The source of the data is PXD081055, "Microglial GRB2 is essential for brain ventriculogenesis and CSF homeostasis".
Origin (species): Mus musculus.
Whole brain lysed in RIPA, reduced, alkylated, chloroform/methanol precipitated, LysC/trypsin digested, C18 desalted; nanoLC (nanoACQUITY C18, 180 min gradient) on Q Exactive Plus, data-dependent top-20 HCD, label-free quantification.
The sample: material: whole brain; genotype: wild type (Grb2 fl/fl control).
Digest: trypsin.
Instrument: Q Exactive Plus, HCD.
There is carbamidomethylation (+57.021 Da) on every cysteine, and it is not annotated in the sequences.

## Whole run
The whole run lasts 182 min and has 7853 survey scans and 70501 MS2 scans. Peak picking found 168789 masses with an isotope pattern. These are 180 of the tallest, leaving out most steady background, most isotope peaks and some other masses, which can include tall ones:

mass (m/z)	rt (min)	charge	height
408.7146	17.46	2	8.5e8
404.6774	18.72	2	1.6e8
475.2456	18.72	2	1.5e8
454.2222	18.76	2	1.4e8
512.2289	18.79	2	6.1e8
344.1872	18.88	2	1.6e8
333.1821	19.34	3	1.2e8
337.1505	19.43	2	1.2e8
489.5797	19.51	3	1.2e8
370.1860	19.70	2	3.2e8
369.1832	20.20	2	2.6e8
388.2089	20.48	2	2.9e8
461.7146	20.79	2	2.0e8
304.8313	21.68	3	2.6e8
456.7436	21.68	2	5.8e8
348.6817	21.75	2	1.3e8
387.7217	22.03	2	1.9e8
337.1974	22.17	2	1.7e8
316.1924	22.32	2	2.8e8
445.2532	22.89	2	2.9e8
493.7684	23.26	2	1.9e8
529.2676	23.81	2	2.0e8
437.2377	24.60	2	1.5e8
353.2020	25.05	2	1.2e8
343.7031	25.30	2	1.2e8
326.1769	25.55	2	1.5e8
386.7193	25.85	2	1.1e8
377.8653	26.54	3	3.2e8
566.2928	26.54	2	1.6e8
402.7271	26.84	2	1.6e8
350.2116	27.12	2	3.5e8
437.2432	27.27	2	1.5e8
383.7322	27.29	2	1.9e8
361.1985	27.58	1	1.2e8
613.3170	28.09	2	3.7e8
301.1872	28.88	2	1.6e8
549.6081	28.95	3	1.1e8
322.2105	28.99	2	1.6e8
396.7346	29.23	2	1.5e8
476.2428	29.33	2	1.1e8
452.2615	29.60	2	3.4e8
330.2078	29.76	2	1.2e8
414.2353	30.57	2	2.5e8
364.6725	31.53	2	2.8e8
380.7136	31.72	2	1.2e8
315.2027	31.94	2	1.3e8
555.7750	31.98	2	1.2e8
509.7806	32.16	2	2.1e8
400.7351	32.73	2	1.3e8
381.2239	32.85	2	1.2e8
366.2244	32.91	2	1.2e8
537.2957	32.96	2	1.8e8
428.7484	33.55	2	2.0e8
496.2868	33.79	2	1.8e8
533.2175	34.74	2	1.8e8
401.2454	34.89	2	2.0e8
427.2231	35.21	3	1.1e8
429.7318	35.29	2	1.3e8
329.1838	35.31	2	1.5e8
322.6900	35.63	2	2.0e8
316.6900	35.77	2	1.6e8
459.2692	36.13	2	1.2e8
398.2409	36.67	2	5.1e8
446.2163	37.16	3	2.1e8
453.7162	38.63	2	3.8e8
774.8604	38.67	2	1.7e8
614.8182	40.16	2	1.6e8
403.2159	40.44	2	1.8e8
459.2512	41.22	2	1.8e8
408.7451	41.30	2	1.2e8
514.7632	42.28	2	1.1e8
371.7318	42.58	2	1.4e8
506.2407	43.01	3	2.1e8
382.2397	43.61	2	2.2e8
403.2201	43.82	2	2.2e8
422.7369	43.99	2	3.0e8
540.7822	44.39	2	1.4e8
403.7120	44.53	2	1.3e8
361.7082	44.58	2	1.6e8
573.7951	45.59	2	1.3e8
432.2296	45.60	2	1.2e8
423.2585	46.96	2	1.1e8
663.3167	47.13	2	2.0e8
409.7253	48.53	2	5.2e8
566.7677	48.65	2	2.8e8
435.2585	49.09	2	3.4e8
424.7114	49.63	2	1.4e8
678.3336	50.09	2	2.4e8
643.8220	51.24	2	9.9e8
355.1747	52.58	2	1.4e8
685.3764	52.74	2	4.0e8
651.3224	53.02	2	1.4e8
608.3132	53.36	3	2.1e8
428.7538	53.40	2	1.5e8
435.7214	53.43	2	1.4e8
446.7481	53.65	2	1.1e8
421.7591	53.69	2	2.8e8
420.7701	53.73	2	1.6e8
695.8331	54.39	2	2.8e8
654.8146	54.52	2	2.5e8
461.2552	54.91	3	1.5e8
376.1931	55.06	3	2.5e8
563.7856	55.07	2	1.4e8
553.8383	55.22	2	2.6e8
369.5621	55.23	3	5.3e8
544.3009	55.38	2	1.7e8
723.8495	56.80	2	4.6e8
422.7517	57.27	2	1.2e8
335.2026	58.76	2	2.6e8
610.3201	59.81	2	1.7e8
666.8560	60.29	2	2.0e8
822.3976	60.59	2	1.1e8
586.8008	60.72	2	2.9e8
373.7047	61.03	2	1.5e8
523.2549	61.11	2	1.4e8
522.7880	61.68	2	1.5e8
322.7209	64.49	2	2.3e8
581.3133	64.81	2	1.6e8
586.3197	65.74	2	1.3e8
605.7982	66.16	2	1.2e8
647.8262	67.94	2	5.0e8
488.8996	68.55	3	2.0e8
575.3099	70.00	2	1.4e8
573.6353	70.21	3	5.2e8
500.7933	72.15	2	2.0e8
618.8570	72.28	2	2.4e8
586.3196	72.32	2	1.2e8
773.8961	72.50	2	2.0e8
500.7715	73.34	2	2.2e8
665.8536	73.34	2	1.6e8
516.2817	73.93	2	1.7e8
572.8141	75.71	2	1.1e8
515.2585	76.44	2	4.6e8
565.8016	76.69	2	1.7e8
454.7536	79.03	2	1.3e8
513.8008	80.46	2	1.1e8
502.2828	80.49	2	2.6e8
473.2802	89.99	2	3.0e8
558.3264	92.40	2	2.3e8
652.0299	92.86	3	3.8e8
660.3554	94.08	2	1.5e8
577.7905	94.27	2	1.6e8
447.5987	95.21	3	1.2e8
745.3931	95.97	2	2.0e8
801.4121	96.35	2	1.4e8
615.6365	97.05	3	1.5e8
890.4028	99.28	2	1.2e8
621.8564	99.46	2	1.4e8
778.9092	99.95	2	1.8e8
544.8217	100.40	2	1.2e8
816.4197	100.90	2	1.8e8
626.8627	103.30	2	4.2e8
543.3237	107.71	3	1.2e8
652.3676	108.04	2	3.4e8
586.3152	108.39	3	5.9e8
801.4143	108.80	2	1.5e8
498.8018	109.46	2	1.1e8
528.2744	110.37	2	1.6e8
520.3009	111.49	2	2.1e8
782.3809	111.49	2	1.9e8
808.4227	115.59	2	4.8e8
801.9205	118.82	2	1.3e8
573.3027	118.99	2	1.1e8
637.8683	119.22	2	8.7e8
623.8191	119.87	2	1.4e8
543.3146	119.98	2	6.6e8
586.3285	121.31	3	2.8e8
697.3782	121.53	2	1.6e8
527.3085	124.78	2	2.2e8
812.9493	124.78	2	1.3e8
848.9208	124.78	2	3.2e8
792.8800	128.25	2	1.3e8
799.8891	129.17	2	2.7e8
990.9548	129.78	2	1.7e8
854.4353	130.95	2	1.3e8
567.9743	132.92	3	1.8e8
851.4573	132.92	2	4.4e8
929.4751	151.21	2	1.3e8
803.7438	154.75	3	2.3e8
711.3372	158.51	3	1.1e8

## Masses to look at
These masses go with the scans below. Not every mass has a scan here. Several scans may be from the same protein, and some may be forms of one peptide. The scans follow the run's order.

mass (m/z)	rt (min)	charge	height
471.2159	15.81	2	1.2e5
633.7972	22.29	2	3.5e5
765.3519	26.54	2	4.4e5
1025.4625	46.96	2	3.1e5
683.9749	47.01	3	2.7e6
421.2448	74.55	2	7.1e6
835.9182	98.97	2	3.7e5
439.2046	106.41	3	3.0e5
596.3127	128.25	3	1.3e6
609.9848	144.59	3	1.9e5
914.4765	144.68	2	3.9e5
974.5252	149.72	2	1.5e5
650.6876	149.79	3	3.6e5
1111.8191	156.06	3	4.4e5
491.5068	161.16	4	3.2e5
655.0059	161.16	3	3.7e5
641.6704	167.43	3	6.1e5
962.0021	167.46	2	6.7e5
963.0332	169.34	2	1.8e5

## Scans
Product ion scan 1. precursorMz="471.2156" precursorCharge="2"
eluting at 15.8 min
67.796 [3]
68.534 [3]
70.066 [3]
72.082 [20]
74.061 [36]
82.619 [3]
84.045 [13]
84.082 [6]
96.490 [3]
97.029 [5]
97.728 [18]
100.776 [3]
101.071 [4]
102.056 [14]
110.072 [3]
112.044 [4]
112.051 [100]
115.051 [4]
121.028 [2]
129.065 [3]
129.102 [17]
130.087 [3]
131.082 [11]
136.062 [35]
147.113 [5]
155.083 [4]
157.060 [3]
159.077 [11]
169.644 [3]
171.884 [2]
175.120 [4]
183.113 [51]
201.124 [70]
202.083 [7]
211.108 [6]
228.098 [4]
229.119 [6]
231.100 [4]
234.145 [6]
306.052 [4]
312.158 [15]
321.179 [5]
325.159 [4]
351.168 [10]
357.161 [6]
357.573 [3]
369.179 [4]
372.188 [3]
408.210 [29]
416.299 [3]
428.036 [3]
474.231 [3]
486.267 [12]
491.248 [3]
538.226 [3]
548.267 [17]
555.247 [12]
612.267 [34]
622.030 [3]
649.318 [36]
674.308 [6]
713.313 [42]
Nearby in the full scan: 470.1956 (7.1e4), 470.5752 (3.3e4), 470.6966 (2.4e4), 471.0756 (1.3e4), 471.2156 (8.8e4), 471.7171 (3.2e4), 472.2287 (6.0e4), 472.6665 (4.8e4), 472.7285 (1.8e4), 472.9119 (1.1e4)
Rank 1: EVTGM(ox)SSSK
Confidence in the match: 0.99
Next best: none
Ions assigned:
67.796 [3] [unassigned]
68.534 [3] [unassigned]
70.066 [3] [unassigned]
72.082 [20] [imm. V]
74.061 [36] [imm. T]
82.619 [3] [unassigned]
84.045 [13] [imm. E-18]
84.082 [6] [imm. K-17]
96.490 [3] [unassigned]
97.029 [5] [unassigned]
97.728 [18] [unassigned]
100.776 [3] [unassigned]
101.071 [4] [unassigned]
102.056 [14] [a(1)]
110.072 [3] [unassigned]
112.044 [4] [unassigned]
112.051 [100] [unassigned]
115.051 [4] [unassigned]
121.028 [2] [unassigned]
129.065 [3] [unassigned]
129.102 [17] [y(1)-18]
130.087 [3] [y(1)-17]
131.082 [11] [unassigned]
136.062 [35] [unassigned]
147.113 [5] [y(1)]
155.083 [4] [unassigned]
157.060 [3] [unassigned]
159.077 [11] [unassigned]
169.644 [3] [unassigned]
171.884 [2] [unassigned]
175.120 [4] [unassigned]
183.113 [51] [unassigned]
201.124 [70] [a(2)]
202.083 [7] [unassigned]
211.108 [6] [b(2)-18]
228.098 [4] [unassigned]
229.119 [6] [b(2)]
231.100 [4] [unassigned]
234.145 [6] [y(2)]
306.052 [4] [unassigned]
312.158 [15] [b(3)-18]
321.179 [5] [y(3)]
325.159 [4] [y(7)-64^2]
351.168 [10] [unassigned]
357.161 [6] [y(7)^2]
357.573 [3] [unassigned]
369.179 [4] [b(4)-18]
372.188 [3] [unassigned]
408.210 [29] [y(4)]
416.299 [3] [unassigned]
428.036 [3] [unassigned]
474.231 [3] [unassigned]
486.267 [12] [unassigned]
491.248 [3] [y(5)-64]
538.226 [3] [y(5)-17]
548.267 [17] [y(6)-64]
555.247 [12] [y(5)]
612.267 [34] [y(6)]
622.030 [3] [unassigned]
649.318 [36] [y(7)-64]
674.308 [6] [unassigned]
713.313 [42] [y(7)]

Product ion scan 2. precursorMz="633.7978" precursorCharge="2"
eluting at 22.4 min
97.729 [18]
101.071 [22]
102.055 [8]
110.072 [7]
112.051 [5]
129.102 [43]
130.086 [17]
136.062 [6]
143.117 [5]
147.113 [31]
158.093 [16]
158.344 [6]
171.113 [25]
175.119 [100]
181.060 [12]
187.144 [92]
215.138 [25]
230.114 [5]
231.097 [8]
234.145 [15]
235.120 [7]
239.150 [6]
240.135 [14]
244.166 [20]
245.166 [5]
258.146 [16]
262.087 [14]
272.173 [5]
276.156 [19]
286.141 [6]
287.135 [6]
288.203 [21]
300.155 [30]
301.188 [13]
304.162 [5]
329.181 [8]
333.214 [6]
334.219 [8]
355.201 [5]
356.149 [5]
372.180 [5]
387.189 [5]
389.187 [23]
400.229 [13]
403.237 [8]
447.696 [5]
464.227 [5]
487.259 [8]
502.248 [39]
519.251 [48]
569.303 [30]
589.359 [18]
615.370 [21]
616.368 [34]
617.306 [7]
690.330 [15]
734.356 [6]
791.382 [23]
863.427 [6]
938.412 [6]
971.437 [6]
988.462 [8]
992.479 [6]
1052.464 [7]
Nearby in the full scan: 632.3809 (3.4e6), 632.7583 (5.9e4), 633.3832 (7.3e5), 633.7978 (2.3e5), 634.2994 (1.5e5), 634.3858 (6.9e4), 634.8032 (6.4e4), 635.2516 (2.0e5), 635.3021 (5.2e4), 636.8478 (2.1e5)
Rank 1: TLNM(ox)TTSPEEK
Confidence in the match: 0.99
Next best: none
Ions assigned:
97.729 [18] [unassigned]
101.071 [22] [unassigned]
102.055 [8] [imm. E]
110.072 [7] [unassigned]
112.051 [5] [unassigned]
129.102 [43] [y(1)-18]
130.086 [17] [y(1)-17]
136.062 [6] [unassigned]
143.117 [5] [unassigned]
147.113 [31] [y(1)]
158.093 [16] [unassigned]
158.344 [6] [unassigned]
171.113 [25] [unassigned]
175.119 [100] [unassigned]
181.060 [12] [unassigned]
187.144 [92] [a(2)]
215.138 [25] [b(2)]
230.114 [5] [unassigned]
231.097 [8] [unassigned]
234.145 [15] [unassigned]
235.120 [7] [unassigned]
239.150 [6] [unassigned]
240.135 [14] [unassigned]
244.166 [20] [unassigned]
245.166 [5] [unassigned]
258.146 [16] [y(2)-18]
262.087 [14] [unassigned]
272.173 [5] [unassigned]
276.156 [19] [y(2)]
286.141 [6] [y(5)-18^2]
287.135 [6] [unassigned]
288.203 [21] [unassigned]
300.155 [30] [unassigned]
301.188 [13] [a(3)]
304.162 [5] [unassigned]
329.181 [8] [b(3)]
333.214 [6] [unassigned]
334.219 [8] [unassigned]
355.201 [5] [unassigned]
356.149 [5] [unassigned]
372.180 [5] [unassigned]
387.189 [5] [y(3)-18]
389.187 [23] [unassigned]
400.229 [13] [unassigned]
403.237 [8] [unassigned]
447.696 [5] [unassigned]
464.227 [5] [unassigned]
487.259 [8] [unassigned]
502.248 [39] [y(4)]
519.251 [48] [unassigned]
569.303 [30] [unassigned]
589.359 [18] [unassigned]
615.370 [21] [unassigned]
616.368 [34] [unassigned]
617.306 [7] [unassigned]
690.330 [15] [y(6)]
734.356 [6] [unassigned]
791.382 [23] [y(7)]
863.427 [6] [unassigned]
938.412 [6] [y(8)]
971.437 [6] [unassigned]
988.462 [8] [y(9)-64]
992.479 [6] [unassigned]
1052.464 [7] [y(9)]

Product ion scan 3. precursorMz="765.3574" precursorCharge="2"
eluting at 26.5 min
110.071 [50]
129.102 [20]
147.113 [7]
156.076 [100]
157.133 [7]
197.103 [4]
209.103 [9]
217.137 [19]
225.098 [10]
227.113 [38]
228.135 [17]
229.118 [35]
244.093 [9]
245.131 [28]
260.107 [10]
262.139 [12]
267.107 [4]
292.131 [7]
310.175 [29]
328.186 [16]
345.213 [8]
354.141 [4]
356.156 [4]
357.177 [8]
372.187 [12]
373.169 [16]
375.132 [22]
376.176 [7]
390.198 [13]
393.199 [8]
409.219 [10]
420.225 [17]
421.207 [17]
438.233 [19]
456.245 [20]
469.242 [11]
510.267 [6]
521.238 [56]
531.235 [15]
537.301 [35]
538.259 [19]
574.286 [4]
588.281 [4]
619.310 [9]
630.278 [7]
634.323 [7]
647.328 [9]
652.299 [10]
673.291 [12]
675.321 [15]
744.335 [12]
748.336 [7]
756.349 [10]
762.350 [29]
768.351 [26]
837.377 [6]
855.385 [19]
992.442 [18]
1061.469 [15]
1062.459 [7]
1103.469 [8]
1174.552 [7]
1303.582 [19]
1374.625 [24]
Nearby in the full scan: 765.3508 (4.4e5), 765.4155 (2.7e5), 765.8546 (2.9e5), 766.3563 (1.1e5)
Rank 1: AISHEHSPSDLEAH
Confidence in the match: 0.90
Next best: none
Ions assigned:
110.071 [50] [imm. H]
129.102 [20] [unassigned]
147.113 [7] [unassigned]
156.076 [100] [y(1)]
157.133 [7] [a(2)]
197.103 [4] [SH-28 internal]
209.103 [9] [y(2)-18]
217.137 [19] [unassigned]
225.098 [10] [SH internal]
227.113 [38] [y(2)]
228.135 [17] [unassigned]
229.118 [35] [DL internal]
244.093 [9] [unassigned]
245.131 [28] [unassigned]
260.107 [10] [unassigned]
262.139 [12] [unassigned]
267.107 [4] [HE internal]
292.131 [7] [unassigned]
310.175 [29] [unassigned]
328.186 [16] [unassigned]
345.213 [8] [unassigned]
354.141 [4] [SHE internal]
356.156 [4] [y(3)]
357.177 [8] [unassigned]
372.187 [12] [unassigned]
373.169 [16] [unassigned]
375.132 [22] [unassigned]
376.176 [7] [unassigned]
390.198 [13] [unassigned]
393.199 [8] [unassigned]
409.219 [10] [b(4)]
420.225 [17] [unassigned]
421.207 [17] [unassigned]
438.233 [19] [unassigned]
456.245 [20] [unassigned]
469.242 [11] [y(4)]
510.267 [6] [a(5)]
521.238 [56] [unassigned]
531.235 [15] [b(10)^2]
537.301 [35] [unassigned]
538.259 [19] [b(5)]
574.286 [4] [unassigned]
588.281 [4] [unassigned]
619.310 [9] [unassigned]
630.278 [7] [unassigned]
634.323 [7] [unassigned]
647.328 [9] [a(6)]
652.299 [10] [b(12)^2]
673.291 [12] [y(12)^2]
675.321 [15] [b(6)]
744.335 [12] [b(7)-18]
748.336 [7] [unassigned]
756.349 [10] [precursor-18^2]
762.350 [29] [b(7)]
768.351 [26] [y(7)]
837.377 [6] [y(8)-18]
855.385 [19] [y(8)]
992.442 [18] [y(9)]
1061.469 [15] [b(10)]
1062.459 [7] [unassigned]
1103.469 [8] [y(10)-18]
1174.552 [7] [b(11)]
1303.582 [19] [b(12)]
1374.625 [24] [b(13)]

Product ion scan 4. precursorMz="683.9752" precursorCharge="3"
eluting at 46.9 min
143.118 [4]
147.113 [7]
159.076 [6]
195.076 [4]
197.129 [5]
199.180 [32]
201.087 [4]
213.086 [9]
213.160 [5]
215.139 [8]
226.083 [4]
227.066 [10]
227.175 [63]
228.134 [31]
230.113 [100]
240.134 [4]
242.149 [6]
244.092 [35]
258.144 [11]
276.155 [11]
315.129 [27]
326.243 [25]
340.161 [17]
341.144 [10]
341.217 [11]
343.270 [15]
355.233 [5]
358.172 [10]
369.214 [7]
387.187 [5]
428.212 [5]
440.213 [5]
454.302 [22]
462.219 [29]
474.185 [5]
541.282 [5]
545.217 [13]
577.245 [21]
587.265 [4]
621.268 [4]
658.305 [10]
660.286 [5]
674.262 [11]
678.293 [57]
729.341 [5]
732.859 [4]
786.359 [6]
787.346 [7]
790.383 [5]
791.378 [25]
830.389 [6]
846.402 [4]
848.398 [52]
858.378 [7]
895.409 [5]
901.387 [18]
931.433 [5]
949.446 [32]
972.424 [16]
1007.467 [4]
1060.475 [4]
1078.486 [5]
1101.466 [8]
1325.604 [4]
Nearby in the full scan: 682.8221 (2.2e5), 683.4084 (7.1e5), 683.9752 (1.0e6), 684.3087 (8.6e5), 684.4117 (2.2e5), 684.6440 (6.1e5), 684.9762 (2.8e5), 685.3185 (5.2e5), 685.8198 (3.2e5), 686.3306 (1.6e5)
Rank 1: DQALKDDDAETGLTDGEEK
Confidence in the match: 0.99
Next best: none
Ions assigned:
143.118 [4] [unassigned]
147.113 [7] [y(1)]
159.076 [6] [TG internal]
195.076 [4] [unassigned]
197.129 [5] [LT-18 internal]
199.180 [32] [unassigned]
201.087 [4] [AE internal]
213.086 [9] [unassigned]
213.160 [5] [unassigned]
215.139 [8] [LT internal]
226.083 [4] [b(2)-18]
227.066 [10] [b(2)-17]
227.175 [63] [unassigned]
228.134 [31] [unassigned]
230.113 [100] [unassigned]
240.134 [4] [unassigned]
242.149 [6] [unassigned]
244.092 [35] [b(2)]
258.144 [11] [y(2)-18]
276.155 [11] [y(2)]
315.129 [27] [b(3)]
326.243 [25] [unassigned]
340.161 [17] [unassigned]
341.144 [10] [unassigned]
341.217 [11] [unassigned]
343.270 [15] [unassigned]
355.233 [5] [unassigned]
358.172 [10] [unassigned]
369.214 [7] [unassigned]
387.187 [5] [y(3)-18]
428.212 [5] [b(4)]
440.213 [5] [unassigned]
454.302 [22] [unassigned]
462.219 [29] [y(4)]
474.185 [5] [KDDD internal]
541.282 [5] [unassigned]
545.217 [13] [unassigned]
577.245 [21] [y(5)]
587.265 [4] [unassigned]
621.268 [4] [b(12)-18^2]
658.305 [10] [unassigned]
660.286 [5] [y(6)-18]
674.262 [11] [unassigned]
678.293 [57] [y(6)]
729.341 [5] [unassigned]
732.859 [4] [unassigned]
786.359 [6] [b(7)]
787.346 [7] [unassigned]
790.383 [5] [unassigned]
791.378 [25] [y(7)]
830.389 [6] [y(8)-18]
846.402 [4] [unassigned]
848.398 [52] [y(8)]
858.378 [7] [unassigned]
895.409 [5] [unassigned]
901.387 [18] [b(8)]
931.433 [5] [y(9)-18]
949.446 [32] [y(9)]
972.424 [16] [b(9)]
1007.467 [4] [unassigned]
1060.475 [4] [y(10)-18]
1078.486 [5] [y(10)]
1101.466 [8] [b(10)]
1325.604 [4] [unassigned]

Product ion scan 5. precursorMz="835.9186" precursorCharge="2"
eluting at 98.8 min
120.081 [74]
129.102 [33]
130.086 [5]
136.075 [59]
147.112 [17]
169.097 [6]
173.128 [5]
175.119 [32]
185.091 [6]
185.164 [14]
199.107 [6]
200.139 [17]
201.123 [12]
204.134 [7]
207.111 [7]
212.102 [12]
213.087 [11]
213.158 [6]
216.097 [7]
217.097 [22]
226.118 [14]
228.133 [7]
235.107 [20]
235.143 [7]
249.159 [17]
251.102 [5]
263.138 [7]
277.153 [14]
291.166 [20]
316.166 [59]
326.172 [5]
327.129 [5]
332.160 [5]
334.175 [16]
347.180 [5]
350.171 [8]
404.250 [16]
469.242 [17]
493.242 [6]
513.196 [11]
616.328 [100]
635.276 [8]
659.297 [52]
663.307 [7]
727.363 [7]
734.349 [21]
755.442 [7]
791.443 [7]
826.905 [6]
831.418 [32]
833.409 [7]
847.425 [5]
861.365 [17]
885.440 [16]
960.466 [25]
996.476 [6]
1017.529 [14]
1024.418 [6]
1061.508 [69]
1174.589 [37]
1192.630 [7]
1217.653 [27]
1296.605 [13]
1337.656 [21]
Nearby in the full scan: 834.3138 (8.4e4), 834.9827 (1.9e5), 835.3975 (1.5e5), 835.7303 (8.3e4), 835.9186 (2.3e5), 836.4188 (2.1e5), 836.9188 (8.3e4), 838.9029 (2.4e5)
Rank 1: FSVYITESQPDLSGK
Confidence in the match: 0.99
Next best: none
Ions assigned:
120.081 [74] [imm. F]
129.102 [33] [y(1)-18]
130.086 [5] [y(1)-17]
136.075 [59] [imm. Y]
147.112 [17] [y(1)]
169.097 [6] [unassigned]
173.128 [5] [LS-28 internal]
175.119 [32] [unassigned]
185.091 [6] [PD-28 internal]
185.164 [14] [unassigned]
199.107 [6] [unassigned]
200.139 [17] [unassigned]
201.123 [12] [LS internal]
204.134 [7] [y(2)]
207.111 [7] [a(2)]
212.102 [12] [unassigned]
213.087 [11] [PD internal]
213.158 [6] [unassigned]
216.097 [7] [SQ internal]
217.097 [22] [b(2)-18]
226.118 [14] [QP internal]
228.133 [7] [unassigned]
235.107 [20] [b(2)]
235.143 [7] [VY-28 internal]
249.159 [17] [YI-28 internal]
251.102 [5] [unassigned]
263.138 [7] [VY internal]
277.153 [14] [YI internal]
291.166 [20] [y(3)]
316.166 [59] [b(3)-18]
326.172 [5] [PDL internal]
327.129 [5] [unassigned]
332.160 [5] [SVY-18 internal]
334.175 [16] [b(3)]
347.180 [5] [unassigned]
350.171 [8] [SVY internal]
404.250 [16] [y(4)]
469.242 [17] [unassigned]
493.242 [6] [unassigned]
513.196 [11] [unassigned]
616.328 [100] [y(6)]
635.276 [8] [unassigned]
659.297 [52] [unassigned]
663.307 [7] [unassigned]
727.363 [7] [y(7)-17]
734.349 [21] [unassigned]
755.442 [7] [unassigned]
791.443 [7] [unassigned]
826.905 [6] [precursor-18^2]
831.418 [32] [y(8)]
833.409 [7] [unassigned]
847.425 [5] [unassigned]
861.365 [17] [unassigned]
885.440 [16] [unassigned]
960.466 [25] [y(9)]
996.476 [6] [unassigned]
1017.529 [14] [unassigned]
1024.418 [6] [unassigned]
1061.508 [69] [y(10)]
1174.589 [37] [y(11)]
1192.630 [7] [unassigned]
1217.653 [27] [unassigned]
1296.605 [13] [unassigned]
1337.656 [21] [y(12)]

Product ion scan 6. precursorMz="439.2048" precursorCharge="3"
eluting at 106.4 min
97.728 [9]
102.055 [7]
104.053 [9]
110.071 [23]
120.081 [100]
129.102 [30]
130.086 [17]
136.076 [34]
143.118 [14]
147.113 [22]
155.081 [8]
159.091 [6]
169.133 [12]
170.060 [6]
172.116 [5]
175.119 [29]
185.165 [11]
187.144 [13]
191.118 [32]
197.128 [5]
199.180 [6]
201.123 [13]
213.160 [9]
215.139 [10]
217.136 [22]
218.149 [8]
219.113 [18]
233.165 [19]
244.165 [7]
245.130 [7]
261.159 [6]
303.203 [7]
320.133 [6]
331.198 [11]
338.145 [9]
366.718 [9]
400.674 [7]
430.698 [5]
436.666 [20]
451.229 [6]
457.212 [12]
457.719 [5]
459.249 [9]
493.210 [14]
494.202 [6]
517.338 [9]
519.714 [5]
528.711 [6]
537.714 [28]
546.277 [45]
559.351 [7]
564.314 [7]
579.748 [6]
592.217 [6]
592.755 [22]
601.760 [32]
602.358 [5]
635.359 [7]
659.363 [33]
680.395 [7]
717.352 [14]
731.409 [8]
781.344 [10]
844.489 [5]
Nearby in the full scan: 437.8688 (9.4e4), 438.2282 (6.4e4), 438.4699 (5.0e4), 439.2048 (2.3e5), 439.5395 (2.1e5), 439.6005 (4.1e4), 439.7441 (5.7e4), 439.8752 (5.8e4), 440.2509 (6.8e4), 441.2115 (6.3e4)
Rank 1: IFNTWLGDPSK, carrying a calcium ion in place of two protons (+37.947 Da) at an undetermined site
Confidence in the match: 0.40
Next best: something unlisted - 0.60
Ions assigned:
97.728 [9] [unassigned]
102.055 [7] [unassigned]
104.053 [9] [unassigned]
110.071 [23] [unassigned]
120.081 [100] [imm. F]
129.102 [30] [y(1)-18]
130.086 [17] [y(1)-17]
136.076 [34] [unassigned]
143.118 [14] [unassigned]
147.113 [22] [y(1)]
155.081 [8] [unassigned]
159.091 [6] [imm. W]
169.133 [12] [unassigned]
170.060 [6] [unassigned]
172.116 [5] [unassigned]
175.119 [29] [unassigned]
185.165 [11] [unassigned]
187.144 [13] [unassigned]
191.118 [32] [unassigned]
197.128 [5] [unassigned]
199.180 [6] [unassigned]
201.123 [13] [unassigned]
213.160 [9] [unassigned]
215.139 [10] [unassigned]
217.136 [22] [unassigned]
218.149 [8] [unassigned]
219.113 [18] [unassigned]
233.165 [19] [a(2)]
244.165 [7] [unassigned]
245.130 [7] [unassigned]
261.159 [6] [b(2)]
303.203 [7] [unassigned]
320.133 [6] [unassigned]
331.198 [11] [y(3)]
338.145 [9] [unassigned]
366.718 [9] [unassigned]
400.674 [7] [unassigned]
430.698 [5] [unassigned]
436.666 [20] [unassigned]
451.229 [6] [unassigned]
457.212 [12] [unassigned]
457.719 [5] [unassigned]
459.249 [9] [unassigned]
493.210 [14] [unassigned]
494.202 [6] [unassigned]
517.338 [9] [unassigned]
519.714 [5] [y(9)-17^2]
528.711 [6] [unassigned]
537.714 [28] [unassigned]
546.277 [45] [unassigned]
559.351 [7] [unassigned]
564.314 [7] [unassigned]
579.748 [6] [unassigned]
592.217 [6] [unassigned]
592.755 [22] [y(10)-18^2]
601.760 [32] [y(10)^2]
602.358 [5] [unassigned]
635.359 [7] [unassigned]
659.363 [33] [unassigned]
680.395 [7] [unassigned]
717.352 [14] [unassigned]
731.409 [8] [unassigned]
781.344 [10] [unassigned]
844.489 [5] [unassigned]

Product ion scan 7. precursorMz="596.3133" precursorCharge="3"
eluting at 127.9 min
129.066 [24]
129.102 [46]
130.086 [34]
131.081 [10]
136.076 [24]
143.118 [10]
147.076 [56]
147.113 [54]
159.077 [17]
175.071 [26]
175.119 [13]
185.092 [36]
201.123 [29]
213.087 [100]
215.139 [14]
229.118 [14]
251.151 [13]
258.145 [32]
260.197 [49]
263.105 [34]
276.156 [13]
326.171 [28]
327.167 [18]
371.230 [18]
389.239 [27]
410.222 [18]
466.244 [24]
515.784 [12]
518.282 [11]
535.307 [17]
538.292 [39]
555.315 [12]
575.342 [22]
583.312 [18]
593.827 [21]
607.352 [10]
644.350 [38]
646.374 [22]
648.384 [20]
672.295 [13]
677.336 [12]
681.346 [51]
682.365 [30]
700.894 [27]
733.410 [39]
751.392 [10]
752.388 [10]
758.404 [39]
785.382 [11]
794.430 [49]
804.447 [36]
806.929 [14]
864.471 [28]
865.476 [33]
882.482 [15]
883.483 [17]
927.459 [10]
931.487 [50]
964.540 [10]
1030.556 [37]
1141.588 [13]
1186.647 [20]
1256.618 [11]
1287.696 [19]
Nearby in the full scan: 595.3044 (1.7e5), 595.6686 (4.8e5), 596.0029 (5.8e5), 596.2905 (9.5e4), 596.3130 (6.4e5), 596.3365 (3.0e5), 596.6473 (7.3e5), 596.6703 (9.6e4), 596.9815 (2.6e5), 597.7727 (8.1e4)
Rank 1: SSPDLTGVVHIYEELK
Confidence in the match: 0.99
Next best: none
Ions assigned:
129.066 [24] [unassigned]
129.102 [46] [y(1)-18]
130.086 [34] [y(1)-17]
131.081 [10] [TG-28 internal]
136.076 [24] [imm. Y]
143.118 [10] [unassigned]
147.076 [56] [a(2)]
147.113 [54] [y(1)]
159.077 [17] [TG internal]
175.071 [26] [b(2)]
175.119 [13] [unassigned]
185.092 [36] [SP internal]
201.123 [29] [DL-28 internal]
213.087 [100] [PD internal]
215.139 [14] [LT internal]
229.118 [14] [DL internal]
251.151 [13] [HI internal]
258.145 [32] [TGV internal]
260.197 [49] [y(2)]
263.105 [34] [unassigned]
276.156 [13] [unassigned]
326.171 [28] [PDL internal]
327.167 [18] [unassigned]
371.230 [18] [y(3)-18]
389.239 [27] [y(3)]
410.222 [18] [unassigned]
466.244 [24] [y(7)^2]
515.784 [12] [y(8)^2]
518.282 [11] [y(4)]
535.307 [17] [unassigned]
538.292 [39] [y(14)^3]
555.315 [12] [unassigned]
575.342 [22] [unassigned]
583.312 [18] [PDLTGV internal]
593.827 [21] [y(10)^2]
607.352 [10] [unassigned]
644.350 [38] [y(11)^2]
646.374 [22] [unassigned]
648.384 [20] [unassigned]
672.295 [13] [unassigned]
677.336 [12] [unassigned]
681.346 [51] [y(5)]
682.365 [30] [unassigned]
700.894 [27] [y(12)^2]
733.410 [39] [unassigned]
751.392 [10] [unassigned]
752.388 [10] [unassigned]
758.404 [39] [y(13)^2]
785.382 [11] [unassigned]
794.430 [49] [y(6)]
804.447 [36] [unassigned]
806.929 [14] [y(14)^2]
864.471 [28] [unassigned]
865.476 [33] [unassigned]
882.482 [15] [unassigned]
883.483 [17] [unassigned]
927.459 [10] [unassigned]
931.487 [50] [y(7)]
964.540 [10] [unassigned]
1030.556 [37] [y(8)]
1141.588 [13] [unassigned]
1186.647 [20] [y(10)]
1256.618 [11] [unassigned]
1287.696 [19] [y(11)]
Apparently also in the isolation window: INIHGIFSVASASVIEK, 3+, precursor 595.67. Ions: 276.156 = y(2), 575.342 = y(5), 646.374 = y(6), 648.384 = b(6), 733.410 = y(7), 804.447 = y(8), 882.482 = b(8)

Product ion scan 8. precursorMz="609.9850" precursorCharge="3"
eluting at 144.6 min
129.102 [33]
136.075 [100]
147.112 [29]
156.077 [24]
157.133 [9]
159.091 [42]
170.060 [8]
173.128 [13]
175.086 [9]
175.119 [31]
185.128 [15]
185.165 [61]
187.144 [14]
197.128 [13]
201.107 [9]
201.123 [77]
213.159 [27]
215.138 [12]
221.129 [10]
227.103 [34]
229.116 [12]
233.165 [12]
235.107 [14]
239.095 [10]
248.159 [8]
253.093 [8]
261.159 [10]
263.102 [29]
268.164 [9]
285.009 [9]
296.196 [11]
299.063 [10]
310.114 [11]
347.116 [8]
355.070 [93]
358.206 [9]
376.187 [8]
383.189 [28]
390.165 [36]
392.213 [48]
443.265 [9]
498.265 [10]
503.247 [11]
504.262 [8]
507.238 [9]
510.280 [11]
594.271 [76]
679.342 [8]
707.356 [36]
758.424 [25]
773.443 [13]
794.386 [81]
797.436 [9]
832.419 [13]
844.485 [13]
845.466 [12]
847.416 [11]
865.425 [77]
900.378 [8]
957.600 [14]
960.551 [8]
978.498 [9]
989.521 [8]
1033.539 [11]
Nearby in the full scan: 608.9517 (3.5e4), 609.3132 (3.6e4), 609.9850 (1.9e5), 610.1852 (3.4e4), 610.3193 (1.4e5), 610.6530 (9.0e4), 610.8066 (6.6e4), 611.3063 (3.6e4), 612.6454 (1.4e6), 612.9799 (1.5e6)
Rank 1: VLTFPEYIASLSDSGTK
Confidence in the match: 0.99
Next best: none
Ions assigned:
129.102 [33] [y(1)-18]
136.075 [100] [imm. Y]
147.112 [29] [y(1)]
156.077 [24] [unassigned]
157.133 [9] [IA-28 internal]
159.091 [42] [unassigned]
170.060 [8] [unassigned]
173.128 [13] [SL-28 internal]
175.086 [9] [unassigned]
175.119 [31] [unassigned]
185.128 [15] [IA internal]
185.165 [61] [a(2)]
187.144 [14] [LT-28 internal]
197.128 [13] [LT-18 internal]
201.107 [9] [unassigned]
201.123 [77] [SL internal]
213.159 [27] [b(2)]
215.138 [12] [LT internal]
221.129 [10] [unassigned]
227.103 [34] [PE internal]
229.116 [12] [unassigned]
233.165 [12] [unassigned]
235.107 [14] [unassigned]
239.095 [10] [unassigned]
248.159 [8] [y(2)]
253.093 [8] [unassigned]
261.159 [10] [unassigned]
263.102 [29] [unassigned]
268.164 [9] [unassigned]
285.009 [9] [unassigned]
296.196 [11] [b(3)-18]
299.063 [10] [unassigned]
310.114 [11] [unassigned]
347.116 [8] [SDSG internal]
355.070 [93] [unassigned]
358.206 [9] [unassigned]
376.187 [8] [unassigned]
383.189 [28] [unassigned]
390.165 [36] [PEY internal]
392.213 [48] [y(4)]
443.265 [9] [b(4)-18]
498.265 [10] [unassigned]
503.247 [11] [PEYI internal]
504.262 [8] [unassigned]
507.238 [9] [y(5)]
510.280 [11] [unassigned]
594.271 [76] [y(6)]
679.342 [8] [unassigned]
707.356 [36] [y(7)]
758.424 [25] [unassigned]
773.443 [13] [unassigned]
794.386 [81] [y(8)]
797.436 [9] [unassigned]
832.419 [13] [b(7)-18]
844.485 [13] [unassigned]
845.466 [12] [unassigned]
847.416 [11] [y(9)-18]
865.425 [77] [y(9)]
900.378 [8] [unassigned]
957.600 [14] [unassigned]
960.551 [8] [unassigned]
978.498 [9] [y(10)]
989.521 [8] [unassigned]
1033.539 [11] [unassigned]

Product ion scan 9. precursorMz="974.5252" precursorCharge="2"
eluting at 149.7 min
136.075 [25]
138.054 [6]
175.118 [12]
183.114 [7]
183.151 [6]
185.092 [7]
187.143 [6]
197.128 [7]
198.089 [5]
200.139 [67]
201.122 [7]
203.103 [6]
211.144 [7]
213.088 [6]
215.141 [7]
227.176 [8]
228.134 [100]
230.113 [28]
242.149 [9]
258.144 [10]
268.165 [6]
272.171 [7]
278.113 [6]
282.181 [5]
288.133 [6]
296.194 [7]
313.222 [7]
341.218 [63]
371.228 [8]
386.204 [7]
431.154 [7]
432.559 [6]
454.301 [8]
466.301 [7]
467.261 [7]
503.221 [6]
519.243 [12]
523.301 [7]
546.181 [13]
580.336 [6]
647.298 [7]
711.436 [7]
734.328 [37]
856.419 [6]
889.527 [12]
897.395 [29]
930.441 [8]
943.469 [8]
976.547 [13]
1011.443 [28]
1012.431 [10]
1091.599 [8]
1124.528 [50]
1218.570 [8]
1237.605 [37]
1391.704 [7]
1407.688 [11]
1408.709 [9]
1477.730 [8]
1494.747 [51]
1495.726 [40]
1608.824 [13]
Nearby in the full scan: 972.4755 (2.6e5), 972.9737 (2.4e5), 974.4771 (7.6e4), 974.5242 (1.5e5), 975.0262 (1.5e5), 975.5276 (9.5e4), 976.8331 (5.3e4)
Rank 1: NILLSGLLLNYSQDEQK
Confidence in the match: 0.99
Next best: none
Ions assigned:
136.075 [25] [imm. Y]
138.054 [6] [unassigned]
175.118 [12] [unassigned]
183.114 [7] [LS-18 internal]
183.151 [6] [unassigned]
185.092 [7] [unassigned]
187.143 [6] [unassigned]
197.128 [7] [unassigned]
198.089 [5] [unassigned]
200.139 [67] [a(2)]
201.122 [7] [LS internal]
203.103 [6] [unassigned]
211.144 [7] [unassigned]
213.088 [6] [unassigned]
215.141 [7] [unassigned]
227.176 [8] [IL internal]
228.134 [100] [b(2)]
230.113 [28] [unassigned]
242.149 [9] [unassigned]
258.144 [10] [y(2)-17]
268.165 [6] [unassigned]
272.171 [7] [unassigned]
278.113 [6] [NY internal]
282.181 [5] [unassigned]
288.133 [6] [unassigned]
296.194 [7] [unassigned]
313.222 [7] [a(3)]
341.218 [63] [b(3)]
371.228 [8] [LLSG internal]
386.204 [7] [y(3)-18]
431.154 [7] [unassigned]
432.559 [6] [unassigned]
454.301 [8] [b(4)]
466.301 [7] [unassigned]
467.261 [7] [unassigned]
503.221 [6] [unassigned]
519.243 [12] [y(4)]
523.301 [7] [unassigned]
546.181 [13] [unassigned]
580.336 [6] [b(6)-18]
647.298 [7] [y(5)]
711.436 [7] [b(7)]
734.328 [37] [y(6)]
856.419 [6] [unassigned]
889.527 [12] [unassigned]
897.395 [29] [y(7)]
930.441 [8] [unassigned]
943.469 [8] [unassigned]
976.547 [13] [unassigned]
1011.443 [28] [y(8)]
1012.431 [10] [unassigned]
1091.599 [8] [unassigned]
1124.528 [50] [y(9)]
1218.570 [8] [unassigned]
1237.605 [37] [y(10)]
1391.704 [7] [unassigned]
1407.688 [11] [y(12)]
1408.709 [9] [unassigned]
1477.730 [8] [y(13)-17]
1494.747 [51] [y(13)]
1495.726 [40] [unassigned]
1608.824 [13] [unassigned]

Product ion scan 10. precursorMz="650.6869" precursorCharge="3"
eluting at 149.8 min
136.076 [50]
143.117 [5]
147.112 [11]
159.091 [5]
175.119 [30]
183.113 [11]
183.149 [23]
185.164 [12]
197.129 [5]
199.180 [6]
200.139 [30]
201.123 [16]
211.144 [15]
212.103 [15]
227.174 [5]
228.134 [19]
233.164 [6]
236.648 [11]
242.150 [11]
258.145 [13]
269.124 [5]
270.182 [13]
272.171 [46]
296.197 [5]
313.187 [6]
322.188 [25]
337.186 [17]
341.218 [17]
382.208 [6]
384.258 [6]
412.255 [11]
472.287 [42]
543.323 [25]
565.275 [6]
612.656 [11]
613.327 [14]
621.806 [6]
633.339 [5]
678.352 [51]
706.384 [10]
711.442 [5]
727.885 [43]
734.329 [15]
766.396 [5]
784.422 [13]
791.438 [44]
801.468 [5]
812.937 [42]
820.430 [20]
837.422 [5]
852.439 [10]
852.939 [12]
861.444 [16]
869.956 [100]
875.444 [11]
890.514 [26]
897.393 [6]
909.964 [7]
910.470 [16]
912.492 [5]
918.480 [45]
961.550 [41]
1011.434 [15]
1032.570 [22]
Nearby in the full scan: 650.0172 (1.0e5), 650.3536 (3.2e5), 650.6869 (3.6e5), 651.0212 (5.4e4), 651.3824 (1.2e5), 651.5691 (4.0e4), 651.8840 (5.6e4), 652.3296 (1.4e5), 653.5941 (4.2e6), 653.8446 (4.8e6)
Rank 1: NILLSGLLLNYSQDEQK isolated at M+2
Confidence in the match: 0.90
Next best: none
Ions assigned:
136.076 [50] [imm. Y]
143.117 [5] [unassigned]
147.112 [11] [y(1)]
159.091 [5] [unassigned]
175.119 [30] [unassigned]
183.113 [11] [unassigned]
183.149 [23] [unassigned]
185.164 [12] [unassigned]
197.129 [5] [unassigned]
199.180 [6] [unassigned]
200.139 [30] [a(2)]
201.123 [16] [unassigned]
211.144 [15] [unassigned]
212.103 [15] [unassigned]
227.174 [5] [unassigned]
228.134 [19] [b(2)]
233.164 [6] [unassigned]
236.648 [11] [unassigned]
242.150 [11] [unassigned]
258.145 [13] [y(2)-17]
269.124 [5] [unassigned]
270.182 [13] [unassigned]
272.171 [46] [unassigned]
296.197 [5] [unassigned]
313.187 [6] [unassigned]
322.188 [25] [unassigned]
337.186 [17] [unassigned]
341.218 [17] [b(3)]
382.208 [6] [unassigned]
384.258 [6] [unassigned]
412.255 [11] [unassigned]
472.287 [42] [unassigned]
543.323 [25] [unassigned]
565.275 [6] [unassigned]
612.656 [11] [unassigned]
613.327 [14] [unassigned]
621.806 [6] [unassigned]
633.339 [5] [unassigned]
678.352 [51] [unassigned]
706.384 [10] [unassigned]
711.442 [5] [b(7)]
727.885 [43] [unassigned]
734.329 [15] [y(6)]
766.396 [5] [unassigned]
784.422 [13] [unassigned]
791.438 [44] [unassigned]
801.468 [5] [unassigned]
812.937 [42] [unassigned]
820.430 [20] [unassigned]
837.422 [5] [unassigned]
852.439 [10] [y(15)-17^2]
852.939 [12] [y(15)-17^2 isotope]
861.444 [16] [unassigned]
869.956 [100] [unassigned]
875.444 [11] [unassigned]
890.514 [26] [unassigned]
897.393 [6] [y(7)]
909.964 [7] [unassigned]
910.470 [16] [unassigned]
912.492 [5] [unassigned]
918.480 [45] [unassigned]
961.550 [41] [unassigned]
1011.434 [15] [y(8)]
1032.570 [22] [unassigned]

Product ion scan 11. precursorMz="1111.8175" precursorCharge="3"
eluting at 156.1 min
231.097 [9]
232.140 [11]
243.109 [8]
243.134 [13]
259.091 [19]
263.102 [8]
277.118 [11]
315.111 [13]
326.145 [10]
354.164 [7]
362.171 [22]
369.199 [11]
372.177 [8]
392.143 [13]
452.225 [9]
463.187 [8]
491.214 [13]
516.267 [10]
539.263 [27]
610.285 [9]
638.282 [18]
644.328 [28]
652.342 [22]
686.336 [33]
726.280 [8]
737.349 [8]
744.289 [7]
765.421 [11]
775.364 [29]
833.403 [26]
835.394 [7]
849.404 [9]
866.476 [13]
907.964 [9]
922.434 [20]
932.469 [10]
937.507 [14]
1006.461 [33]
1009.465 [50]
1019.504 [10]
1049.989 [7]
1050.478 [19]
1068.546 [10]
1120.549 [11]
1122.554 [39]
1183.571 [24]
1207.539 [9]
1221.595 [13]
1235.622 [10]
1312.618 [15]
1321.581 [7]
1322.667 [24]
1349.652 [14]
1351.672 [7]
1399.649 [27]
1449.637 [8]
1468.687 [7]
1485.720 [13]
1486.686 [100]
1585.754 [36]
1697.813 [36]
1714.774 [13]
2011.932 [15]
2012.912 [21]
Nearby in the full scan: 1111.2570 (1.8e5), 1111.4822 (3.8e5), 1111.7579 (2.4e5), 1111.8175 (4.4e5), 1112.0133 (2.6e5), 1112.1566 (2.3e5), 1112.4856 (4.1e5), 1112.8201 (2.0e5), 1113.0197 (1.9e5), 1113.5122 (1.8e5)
Rank 1: EELETCMVN(deam)QSPGCPDYSILSFMGAFHGR
Confidence in the match: 0.50
Next best: EELETCMVNQSPGCPDYSILSFMGAFHGR isolated at M+1 - 0.30; EELETCMVNQ(deam)SPGCPDYSILSFMGAFHGR - 0.15
Ions assigned (top candidate):
231.097 [9] [a(2)]
232.140 [11] [y(2)]
243.109 [8] [unassigned]
243.134 [13] [unassigned]
259.091 [19] [b(2)]
263.102 [8] [unassigned]
277.118 [11] [unassigned]
315.111 [13] [PGC internal]
326.145 [10] [unassigned]
354.164 [7] [b(3)-18]
362.171 [22] [unassigned]
369.199 [11] [y(3)]
372.177 [8] [b(3)]
392.143 [13] [unassigned]
452.225 [9] [unassigned]
463.187 [8] [unassigned]
491.214 [13] [unassigned]
516.267 [10] [y(4)]
539.263 [27] [unassigned]
610.285 [9] [unassigned]
638.282 [18] [unassigned]
644.328 [28] [y(6)]
652.342 [22] [unassigned]
686.336 [33] [unassigned]
726.280 [8] [unassigned]
737.349 [8] [unassigned]
744.289 [7] [b(6)-18]
765.421 [11] [unassigned]
775.364 [29] [y(7)]
833.403 [26] [unassigned]
835.394 [7] [unassigned]
849.404 [9] [y(15)^2]
866.476 [13] [unassigned]
907.964 [9] [unassigned]
922.434 [20] [y(8)]
932.469 [10] [unassigned]
937.507 [14] [unassigned]
1006.461 [33] [y(18)^2]
1009.465 [50] [y(9)]
1019.504 [10] [unassigned]
1049.989 [7] [y(19)^2]
1050.478 [19] [unassigned]
1068.546 [10] [unassigned]
1120.549 [11] [unassigned]
1122.554 [39] [y(10)]
1183.571 [24] [unassigned]
1207.539 [9] [unassigned]
1221.595 [13] [unassigned]
1235.622 [10] [y(11)]
1312.618 [15] [unassigned]
1321.581 [7] [unassigned]
1322.667 [24] [y(12)]
1349.652 [14] [unassigned]
1351.672 [7] [unassigned]
1399.649 [27] [unassigned]
1449.637 [8] [unassigned]
1468.687 [7] [y(13)-17]
1485.720 [13] [y(13)]
1486.686 [100] [unassigned]
1585.754 [36] [unassigned]
1697.813 [36] [y(15)]
1714.774 [13] [unassigned]
2011.932 [15] [y(18)]
2012.912 [21] [unassigned]

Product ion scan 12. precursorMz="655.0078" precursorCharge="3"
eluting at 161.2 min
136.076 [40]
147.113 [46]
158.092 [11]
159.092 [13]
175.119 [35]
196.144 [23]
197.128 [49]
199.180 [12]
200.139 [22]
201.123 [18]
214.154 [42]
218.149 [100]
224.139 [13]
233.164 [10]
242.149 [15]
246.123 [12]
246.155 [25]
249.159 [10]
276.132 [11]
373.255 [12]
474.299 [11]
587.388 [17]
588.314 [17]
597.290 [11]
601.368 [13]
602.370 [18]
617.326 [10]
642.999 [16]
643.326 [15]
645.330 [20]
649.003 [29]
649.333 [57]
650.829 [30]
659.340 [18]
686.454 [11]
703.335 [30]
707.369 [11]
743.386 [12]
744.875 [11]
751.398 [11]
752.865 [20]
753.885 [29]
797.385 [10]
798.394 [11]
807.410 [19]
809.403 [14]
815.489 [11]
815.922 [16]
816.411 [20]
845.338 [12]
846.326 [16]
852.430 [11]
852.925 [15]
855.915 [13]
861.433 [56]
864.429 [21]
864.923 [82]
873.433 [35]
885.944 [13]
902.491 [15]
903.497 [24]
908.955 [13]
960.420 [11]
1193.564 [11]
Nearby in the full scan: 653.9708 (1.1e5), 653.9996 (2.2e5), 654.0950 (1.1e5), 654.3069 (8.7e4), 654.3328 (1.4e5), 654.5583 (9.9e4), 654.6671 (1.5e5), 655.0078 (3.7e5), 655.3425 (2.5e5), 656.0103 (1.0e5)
Rank 1: unassigned

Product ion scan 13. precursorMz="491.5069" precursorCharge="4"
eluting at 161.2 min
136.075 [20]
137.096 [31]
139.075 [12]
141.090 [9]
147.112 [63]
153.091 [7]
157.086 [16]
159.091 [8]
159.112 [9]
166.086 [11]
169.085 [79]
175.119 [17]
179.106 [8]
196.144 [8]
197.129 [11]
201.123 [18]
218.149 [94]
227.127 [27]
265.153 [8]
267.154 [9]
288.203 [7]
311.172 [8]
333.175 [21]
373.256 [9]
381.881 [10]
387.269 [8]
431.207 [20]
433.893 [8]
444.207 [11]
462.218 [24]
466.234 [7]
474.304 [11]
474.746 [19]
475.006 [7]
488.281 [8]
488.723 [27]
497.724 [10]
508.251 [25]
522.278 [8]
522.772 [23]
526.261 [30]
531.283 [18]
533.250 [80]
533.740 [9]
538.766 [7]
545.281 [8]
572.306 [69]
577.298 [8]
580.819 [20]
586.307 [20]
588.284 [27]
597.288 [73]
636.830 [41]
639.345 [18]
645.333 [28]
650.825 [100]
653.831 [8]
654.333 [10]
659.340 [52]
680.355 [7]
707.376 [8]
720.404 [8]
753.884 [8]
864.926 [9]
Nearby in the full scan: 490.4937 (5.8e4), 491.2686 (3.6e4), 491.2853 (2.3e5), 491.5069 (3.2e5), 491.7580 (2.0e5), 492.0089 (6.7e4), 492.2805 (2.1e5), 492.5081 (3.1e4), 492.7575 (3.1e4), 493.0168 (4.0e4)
Rank 1: QLSQSLLPAIVELAEDAK, carrying a calcium ion in place of two protons (+37.947 Da) at an undetermined site
Confidence in the match: 0.40
Next best: something unlisted - 0.60
Ions assigned:
136.075 [20] [unassigned]
137.096 [31] [unassigned]
139.075 [12] [unassigned]
141.090 [9] [unassigned]
147.112 [63] [y(1)]
153.091 [7] [unassigned]
157.086 [16] [unassigned]
159.091 [8] [unassigned]
159.112 [9] [unassigned]
166.086 [11] [unassigned]
169.085 [79] [unassigned]
175.119 [17] [unassigned]
179.106 [8] [unassigned]
196.144 [8] [unassigned]
197.129 [11] [unassigned]
201.123 [18] [y(2)-17]
218.149 [94] [y(2)]
227.127 [27] [unassigned]
265.153 [8] [unassigned]
267.154 [9] [unassigned]
288.203 [7] [unassigned]
311.172 [8] [b(3)-18]
333.175 [21] [y(3)]
373.256 [9] [unassigned]
381.881 [10] [unassigned]
387.269 [8] [unassigned]
431.207 [20] [unassigned]
433.893 [8] [unassigned]
444.207 [11] [y(4)-18]
462.218 [24] [y(4)]
466.234 [7] [unassigned]
474.304 [11] [unassigned]
474.746 [19] [unassigned]
475.006 [7] [unassigned]
488.281 [8] [unassigned]
488.723 [27] [unassigned]
497.724 [10] [unassigned]
508.251 [25] [unassigned]
522.278 [8] [unassigned]
522.772 [23] [unassigned]
526.261 [30] [b(5)-18]
531.283 [18] [unassigned]
533.250 [80] [y(5)]
533.740 [9] [unassigned]
538.766 [7] [unassigned]
545.281 [8] [unassigned]
572.306 [69] [unassigned]
577.298 [8] [unassigned]
580.819 [20] [unassigned]
586.307 [20] [unassigned]
588.284 [27] [y(11)-18^2]
597.288 [73] [y(11)^2]
636.830 [41] [unassigned]
639.345 [18] [b(6)-18]
645.333 [28] [unassigned]
650.825 [100] [unassigned]
653.831 [8] [y(12)^2]
654.333 [10] [y(12)^2 isotope]
659.340 [52] [unassigned]
680.355 [7] [unassigned]
707.376 [8] [unassigned]
720.404 [8] [unassigned]
753.884 [8] [y(14)^2]
864.926 [9] [unassigned]

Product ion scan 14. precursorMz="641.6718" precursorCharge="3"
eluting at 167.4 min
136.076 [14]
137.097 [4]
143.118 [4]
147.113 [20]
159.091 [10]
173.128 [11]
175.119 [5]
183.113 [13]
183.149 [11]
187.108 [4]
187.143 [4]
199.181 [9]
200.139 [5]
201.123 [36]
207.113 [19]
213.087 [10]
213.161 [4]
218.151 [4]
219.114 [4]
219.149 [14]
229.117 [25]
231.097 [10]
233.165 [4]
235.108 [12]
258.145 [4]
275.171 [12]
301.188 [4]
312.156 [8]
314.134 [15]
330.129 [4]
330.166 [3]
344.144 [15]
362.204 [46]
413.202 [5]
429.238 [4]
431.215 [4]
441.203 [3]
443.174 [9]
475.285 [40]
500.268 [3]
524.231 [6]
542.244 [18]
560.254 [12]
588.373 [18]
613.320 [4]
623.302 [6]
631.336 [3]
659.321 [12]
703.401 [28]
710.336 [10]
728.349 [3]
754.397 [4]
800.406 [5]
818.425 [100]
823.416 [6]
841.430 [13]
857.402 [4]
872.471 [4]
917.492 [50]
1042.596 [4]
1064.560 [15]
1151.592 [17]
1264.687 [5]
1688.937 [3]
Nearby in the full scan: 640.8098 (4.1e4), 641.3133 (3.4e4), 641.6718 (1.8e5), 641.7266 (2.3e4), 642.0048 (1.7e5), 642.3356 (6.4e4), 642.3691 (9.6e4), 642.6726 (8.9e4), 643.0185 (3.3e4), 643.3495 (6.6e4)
Rank 1: VETETVLSFVDDIISGAK
Confidence in the match: 0.98
Next best: none
Ions assigned:
136.076 [14] [unassigned]
137.097 [4] [unassigned]
143.118 [4] [unassigned]
147.113 [20] [y(1)]
159.091 [10] [unassigned]
173.128 [11] [unassigned]
175.119 [5] [unassigned]
183.113 [13] [unassigned]
183.149 [11] [unassigned]
187.108 [4] [unassigned]
187.143 [4] [unassigned]
199.181 [9] [unassigned]
200.139 [5] [y(2)-18]
201.123 [36] [a(2)]
207.113 [19] [SF-28 internal]
213.087 [10] [ET-18 internal]
213.161 [4] [VL internal]
218.151 [4] [y(2)]
219.114 [4] [unassigned]
219.149 [14] [unassigned]
229.117 [25] [b(2)]
231.097 [10] [ET internal]
233.165 [4] [unassigned]
235.108 [12] [SF internal]
258.145 [4] [y(3)-17]
275.171 [12] [y(3)]
301.188 [4] [unassigned]
312.156 [8] [b(3)-18]
314.134 [15] [unassigned]
330.129 [4] [VDD internal]
330.166 [3] [b(3)]
344.144 [15] [DDI internal]
362.204 [46] [y(4)]
413.202 [5] [unassigned]
429.238 [4] [unassigned]
431.215 [4] [TETV internal]
441.203 [3] [b(4)-18]
443.174 [9] [unassigned]
475.285 [40] [y(5)]
500.268 [3] [unassigned]
524.231 [6] [unassigned]
542.244 [18] [b(5)-18]
560.254 [12] [b(5)]
588.373 [18] [y(6)]
613.320 [4] [unassigned]
623.302 [6] [unassigned]
631.336 [3] [unassigned]
659.321 [12] [b(6)]
703.401 [28] [y(7)]
710.336 [10] [unassigned]
728.349 [3] [unassigned]
754.397 [4] [b(7)-18]
800.406 [5] [y(8)-18]
818.425 [100] [y(8)]
823.416 [6] [unassigned]
841.430 [13] [b(8)-18]
857.402 [4] [unassigned]
872.471 [4] [unassigned]
917.492 [50] [y(9)]
1042.596 [4] [unassigned]
1064.560 [15] [y(10)]
1151.592 [17] [y(11)]
1264.687 [5] [y(12)]
1688.937 [3] [unassigned]

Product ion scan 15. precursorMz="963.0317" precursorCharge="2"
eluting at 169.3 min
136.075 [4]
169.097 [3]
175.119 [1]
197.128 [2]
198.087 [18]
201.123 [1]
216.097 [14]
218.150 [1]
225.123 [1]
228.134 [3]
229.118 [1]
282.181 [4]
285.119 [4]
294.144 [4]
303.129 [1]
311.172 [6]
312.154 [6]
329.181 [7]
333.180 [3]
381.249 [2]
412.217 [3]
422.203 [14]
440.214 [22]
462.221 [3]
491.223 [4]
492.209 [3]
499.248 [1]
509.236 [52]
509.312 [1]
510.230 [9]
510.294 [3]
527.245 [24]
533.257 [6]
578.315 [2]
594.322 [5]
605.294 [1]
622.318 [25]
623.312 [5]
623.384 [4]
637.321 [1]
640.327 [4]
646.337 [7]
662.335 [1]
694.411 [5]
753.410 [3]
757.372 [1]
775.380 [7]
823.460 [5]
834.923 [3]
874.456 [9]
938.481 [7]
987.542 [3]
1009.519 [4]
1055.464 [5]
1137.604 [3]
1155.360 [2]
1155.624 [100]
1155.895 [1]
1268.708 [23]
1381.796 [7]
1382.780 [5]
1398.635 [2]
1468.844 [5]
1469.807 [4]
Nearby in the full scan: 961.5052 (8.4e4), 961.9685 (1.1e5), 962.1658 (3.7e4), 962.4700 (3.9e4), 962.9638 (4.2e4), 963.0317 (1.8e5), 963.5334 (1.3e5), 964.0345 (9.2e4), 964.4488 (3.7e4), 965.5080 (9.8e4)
Rank 1: QLSQSLLPAIVELAEDAK
Confidence in the match: 0.98
Next best: none
Ions assigned:
136.075 [4] [unassigned]
169.097 [3] [PA internal]
175.119 [1] [unassigned]
197.128 [2] [unassigned]
198.087 [18] [SQ-18 internal]
201.123 [1] [y(2)-17]
216.097 [14] [SQ internal]
218.150 [1] [y(2)]
225.123 [1] [b(2)-17]
228.134 [3] [unassigned]
229.118 [1] [VE internal]
282.181 [4] [LPA internal]
285.119 [4] [SQS-18 internal]
294.144 [4] [unassigned]
303.129 [1] [SQS internal]
311.172 [6] [b(3)-18]
312.154 [6] [b(3)-17]
329.181 [7] [b(3)]
333.180 [3] [y(3)]
381.249 [2] [PAIV internal]
412.217 [3] [unassigned]
422.203 [14] [unassigned]
440.214 [22] [b(4)-17]
462.221 [3] [y(4)]
491.223 [4] [unassigned]
492.209 [3] [unassigned]
499.248 [1] [unassigned]
509.236 [52] [unassigned]
509.312 [1] [unassigned]
510.230 [9] [unassigned]
510.294 [3] [PAIVE internal]
527.245 [24] [b(5)-17]
533.257 [6] [y(5)]
578.315 [2] [y(11)^2]
594.322 [5] [unassigned]
605.294 [1] [unassigned]
622.318 [25] [unassigned]
623.312 [5] [unassigned]
623.384 [4] [unassigned]
637.321 [1] [unassigned]
640.327 [4] [b(6)-17]
646.337 [7] [y(6)]
662.335 [1] [unassigned]
694.411 [5] [unassigned]
753.410 [3] [b(7)-17]
757.372 [1] [y(7)-18]
775.380 [7] [y(7)]
823.460 [5] [unassigned]
834.923 [3] [unassigned]
874.456 [9] [y(8)]
938.481 [7] [unassigned]
987.542 [3] [y(9)]
1009.519 [4] [unassigned]
1055.464 [5] [unassigned]
1137.604 [3] [y(11)-18]
1155.360 [2] [unassigned]
1155.624 [100] [y(11)]
1155.895 [1] [unassigned]
1268.708 [23] [y(12)]
1381.796 [7] [y(13)]
1382.780 [5] [unassigned]
1398.635 [2] [unassigned]
1468.844 [5] [y(14)]
1469.807 [4] [unassigned]

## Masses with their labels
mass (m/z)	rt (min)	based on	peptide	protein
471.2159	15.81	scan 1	EVTGM(ox)SSSK	Eif2b4
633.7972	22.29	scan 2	TLNM(ox)TTSPEEK	Gmps
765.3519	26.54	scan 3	AISHEHSPSDLEAH	Ppp2r1a
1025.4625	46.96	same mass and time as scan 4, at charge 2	DQALKDDDAETGLTDGEEK	Syt1
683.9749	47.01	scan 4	DQALKDDDAETGLTDGEEK	Syt1
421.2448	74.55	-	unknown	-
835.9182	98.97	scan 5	FSVYITESQPDLSGK	Eif2b1
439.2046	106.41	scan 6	IFNTWLGDPSK, carrying a calcium ion in place of two protons (+37.947 Da) at an undetermined site (only a guess)	Abat, if the peptide is right
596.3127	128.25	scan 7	SSPDLTGVVHIYEELK	Tom1l2
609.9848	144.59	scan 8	VLTFPEYIASLSDSGTK	Astn1
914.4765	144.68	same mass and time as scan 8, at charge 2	VLTFPEYIASLSDSGTK	Astn1
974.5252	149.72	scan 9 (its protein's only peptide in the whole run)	NILLSGLLLNYSQDEQK	Crppa (rests on one peptide)
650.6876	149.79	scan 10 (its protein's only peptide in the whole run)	NILLSGLLLNYSQDEQK isolated at M+2	Crppa (rests on one peptide)
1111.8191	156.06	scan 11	EELETCMVN(deam)QSPGCPDYSILSFMGAFHGR (modification uncertain)	Abat
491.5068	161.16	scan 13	QLSQSLLPAIVELAEDAK with a calcium ion in place of two protons (+37.947 Da); the site is not settled (only a guess)	Ppp2r1a (or a close relative), if the peptide is right
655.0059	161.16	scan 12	unknown	-
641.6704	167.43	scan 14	VETETVLSFVDDIISGAK	Astn1
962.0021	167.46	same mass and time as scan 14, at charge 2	VETETVLSFVDDIISGAK	Astn1
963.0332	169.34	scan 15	QLSQSLLPAIVELAEDAK	Ppp2r1a (or a close relative)

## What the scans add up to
- Scans 3 and 15: 2 peptides of Serine/threonine-protein phosphatase 2A 65 kDa regulatory subunit A alpha isoform (Ppp2r1a, Q76MZ3). These scans cover residues 114-127 and 399-416 of its 589 residues. 1 of the peptides could also come from a close relative. Scan 13 may belong here too.
- Scans 8 and 14: 2 peptides of Astrotactin-1 (Astn1, Q61137). These scans cover residues 915-931 and 1081-1098 of its 1302 residues.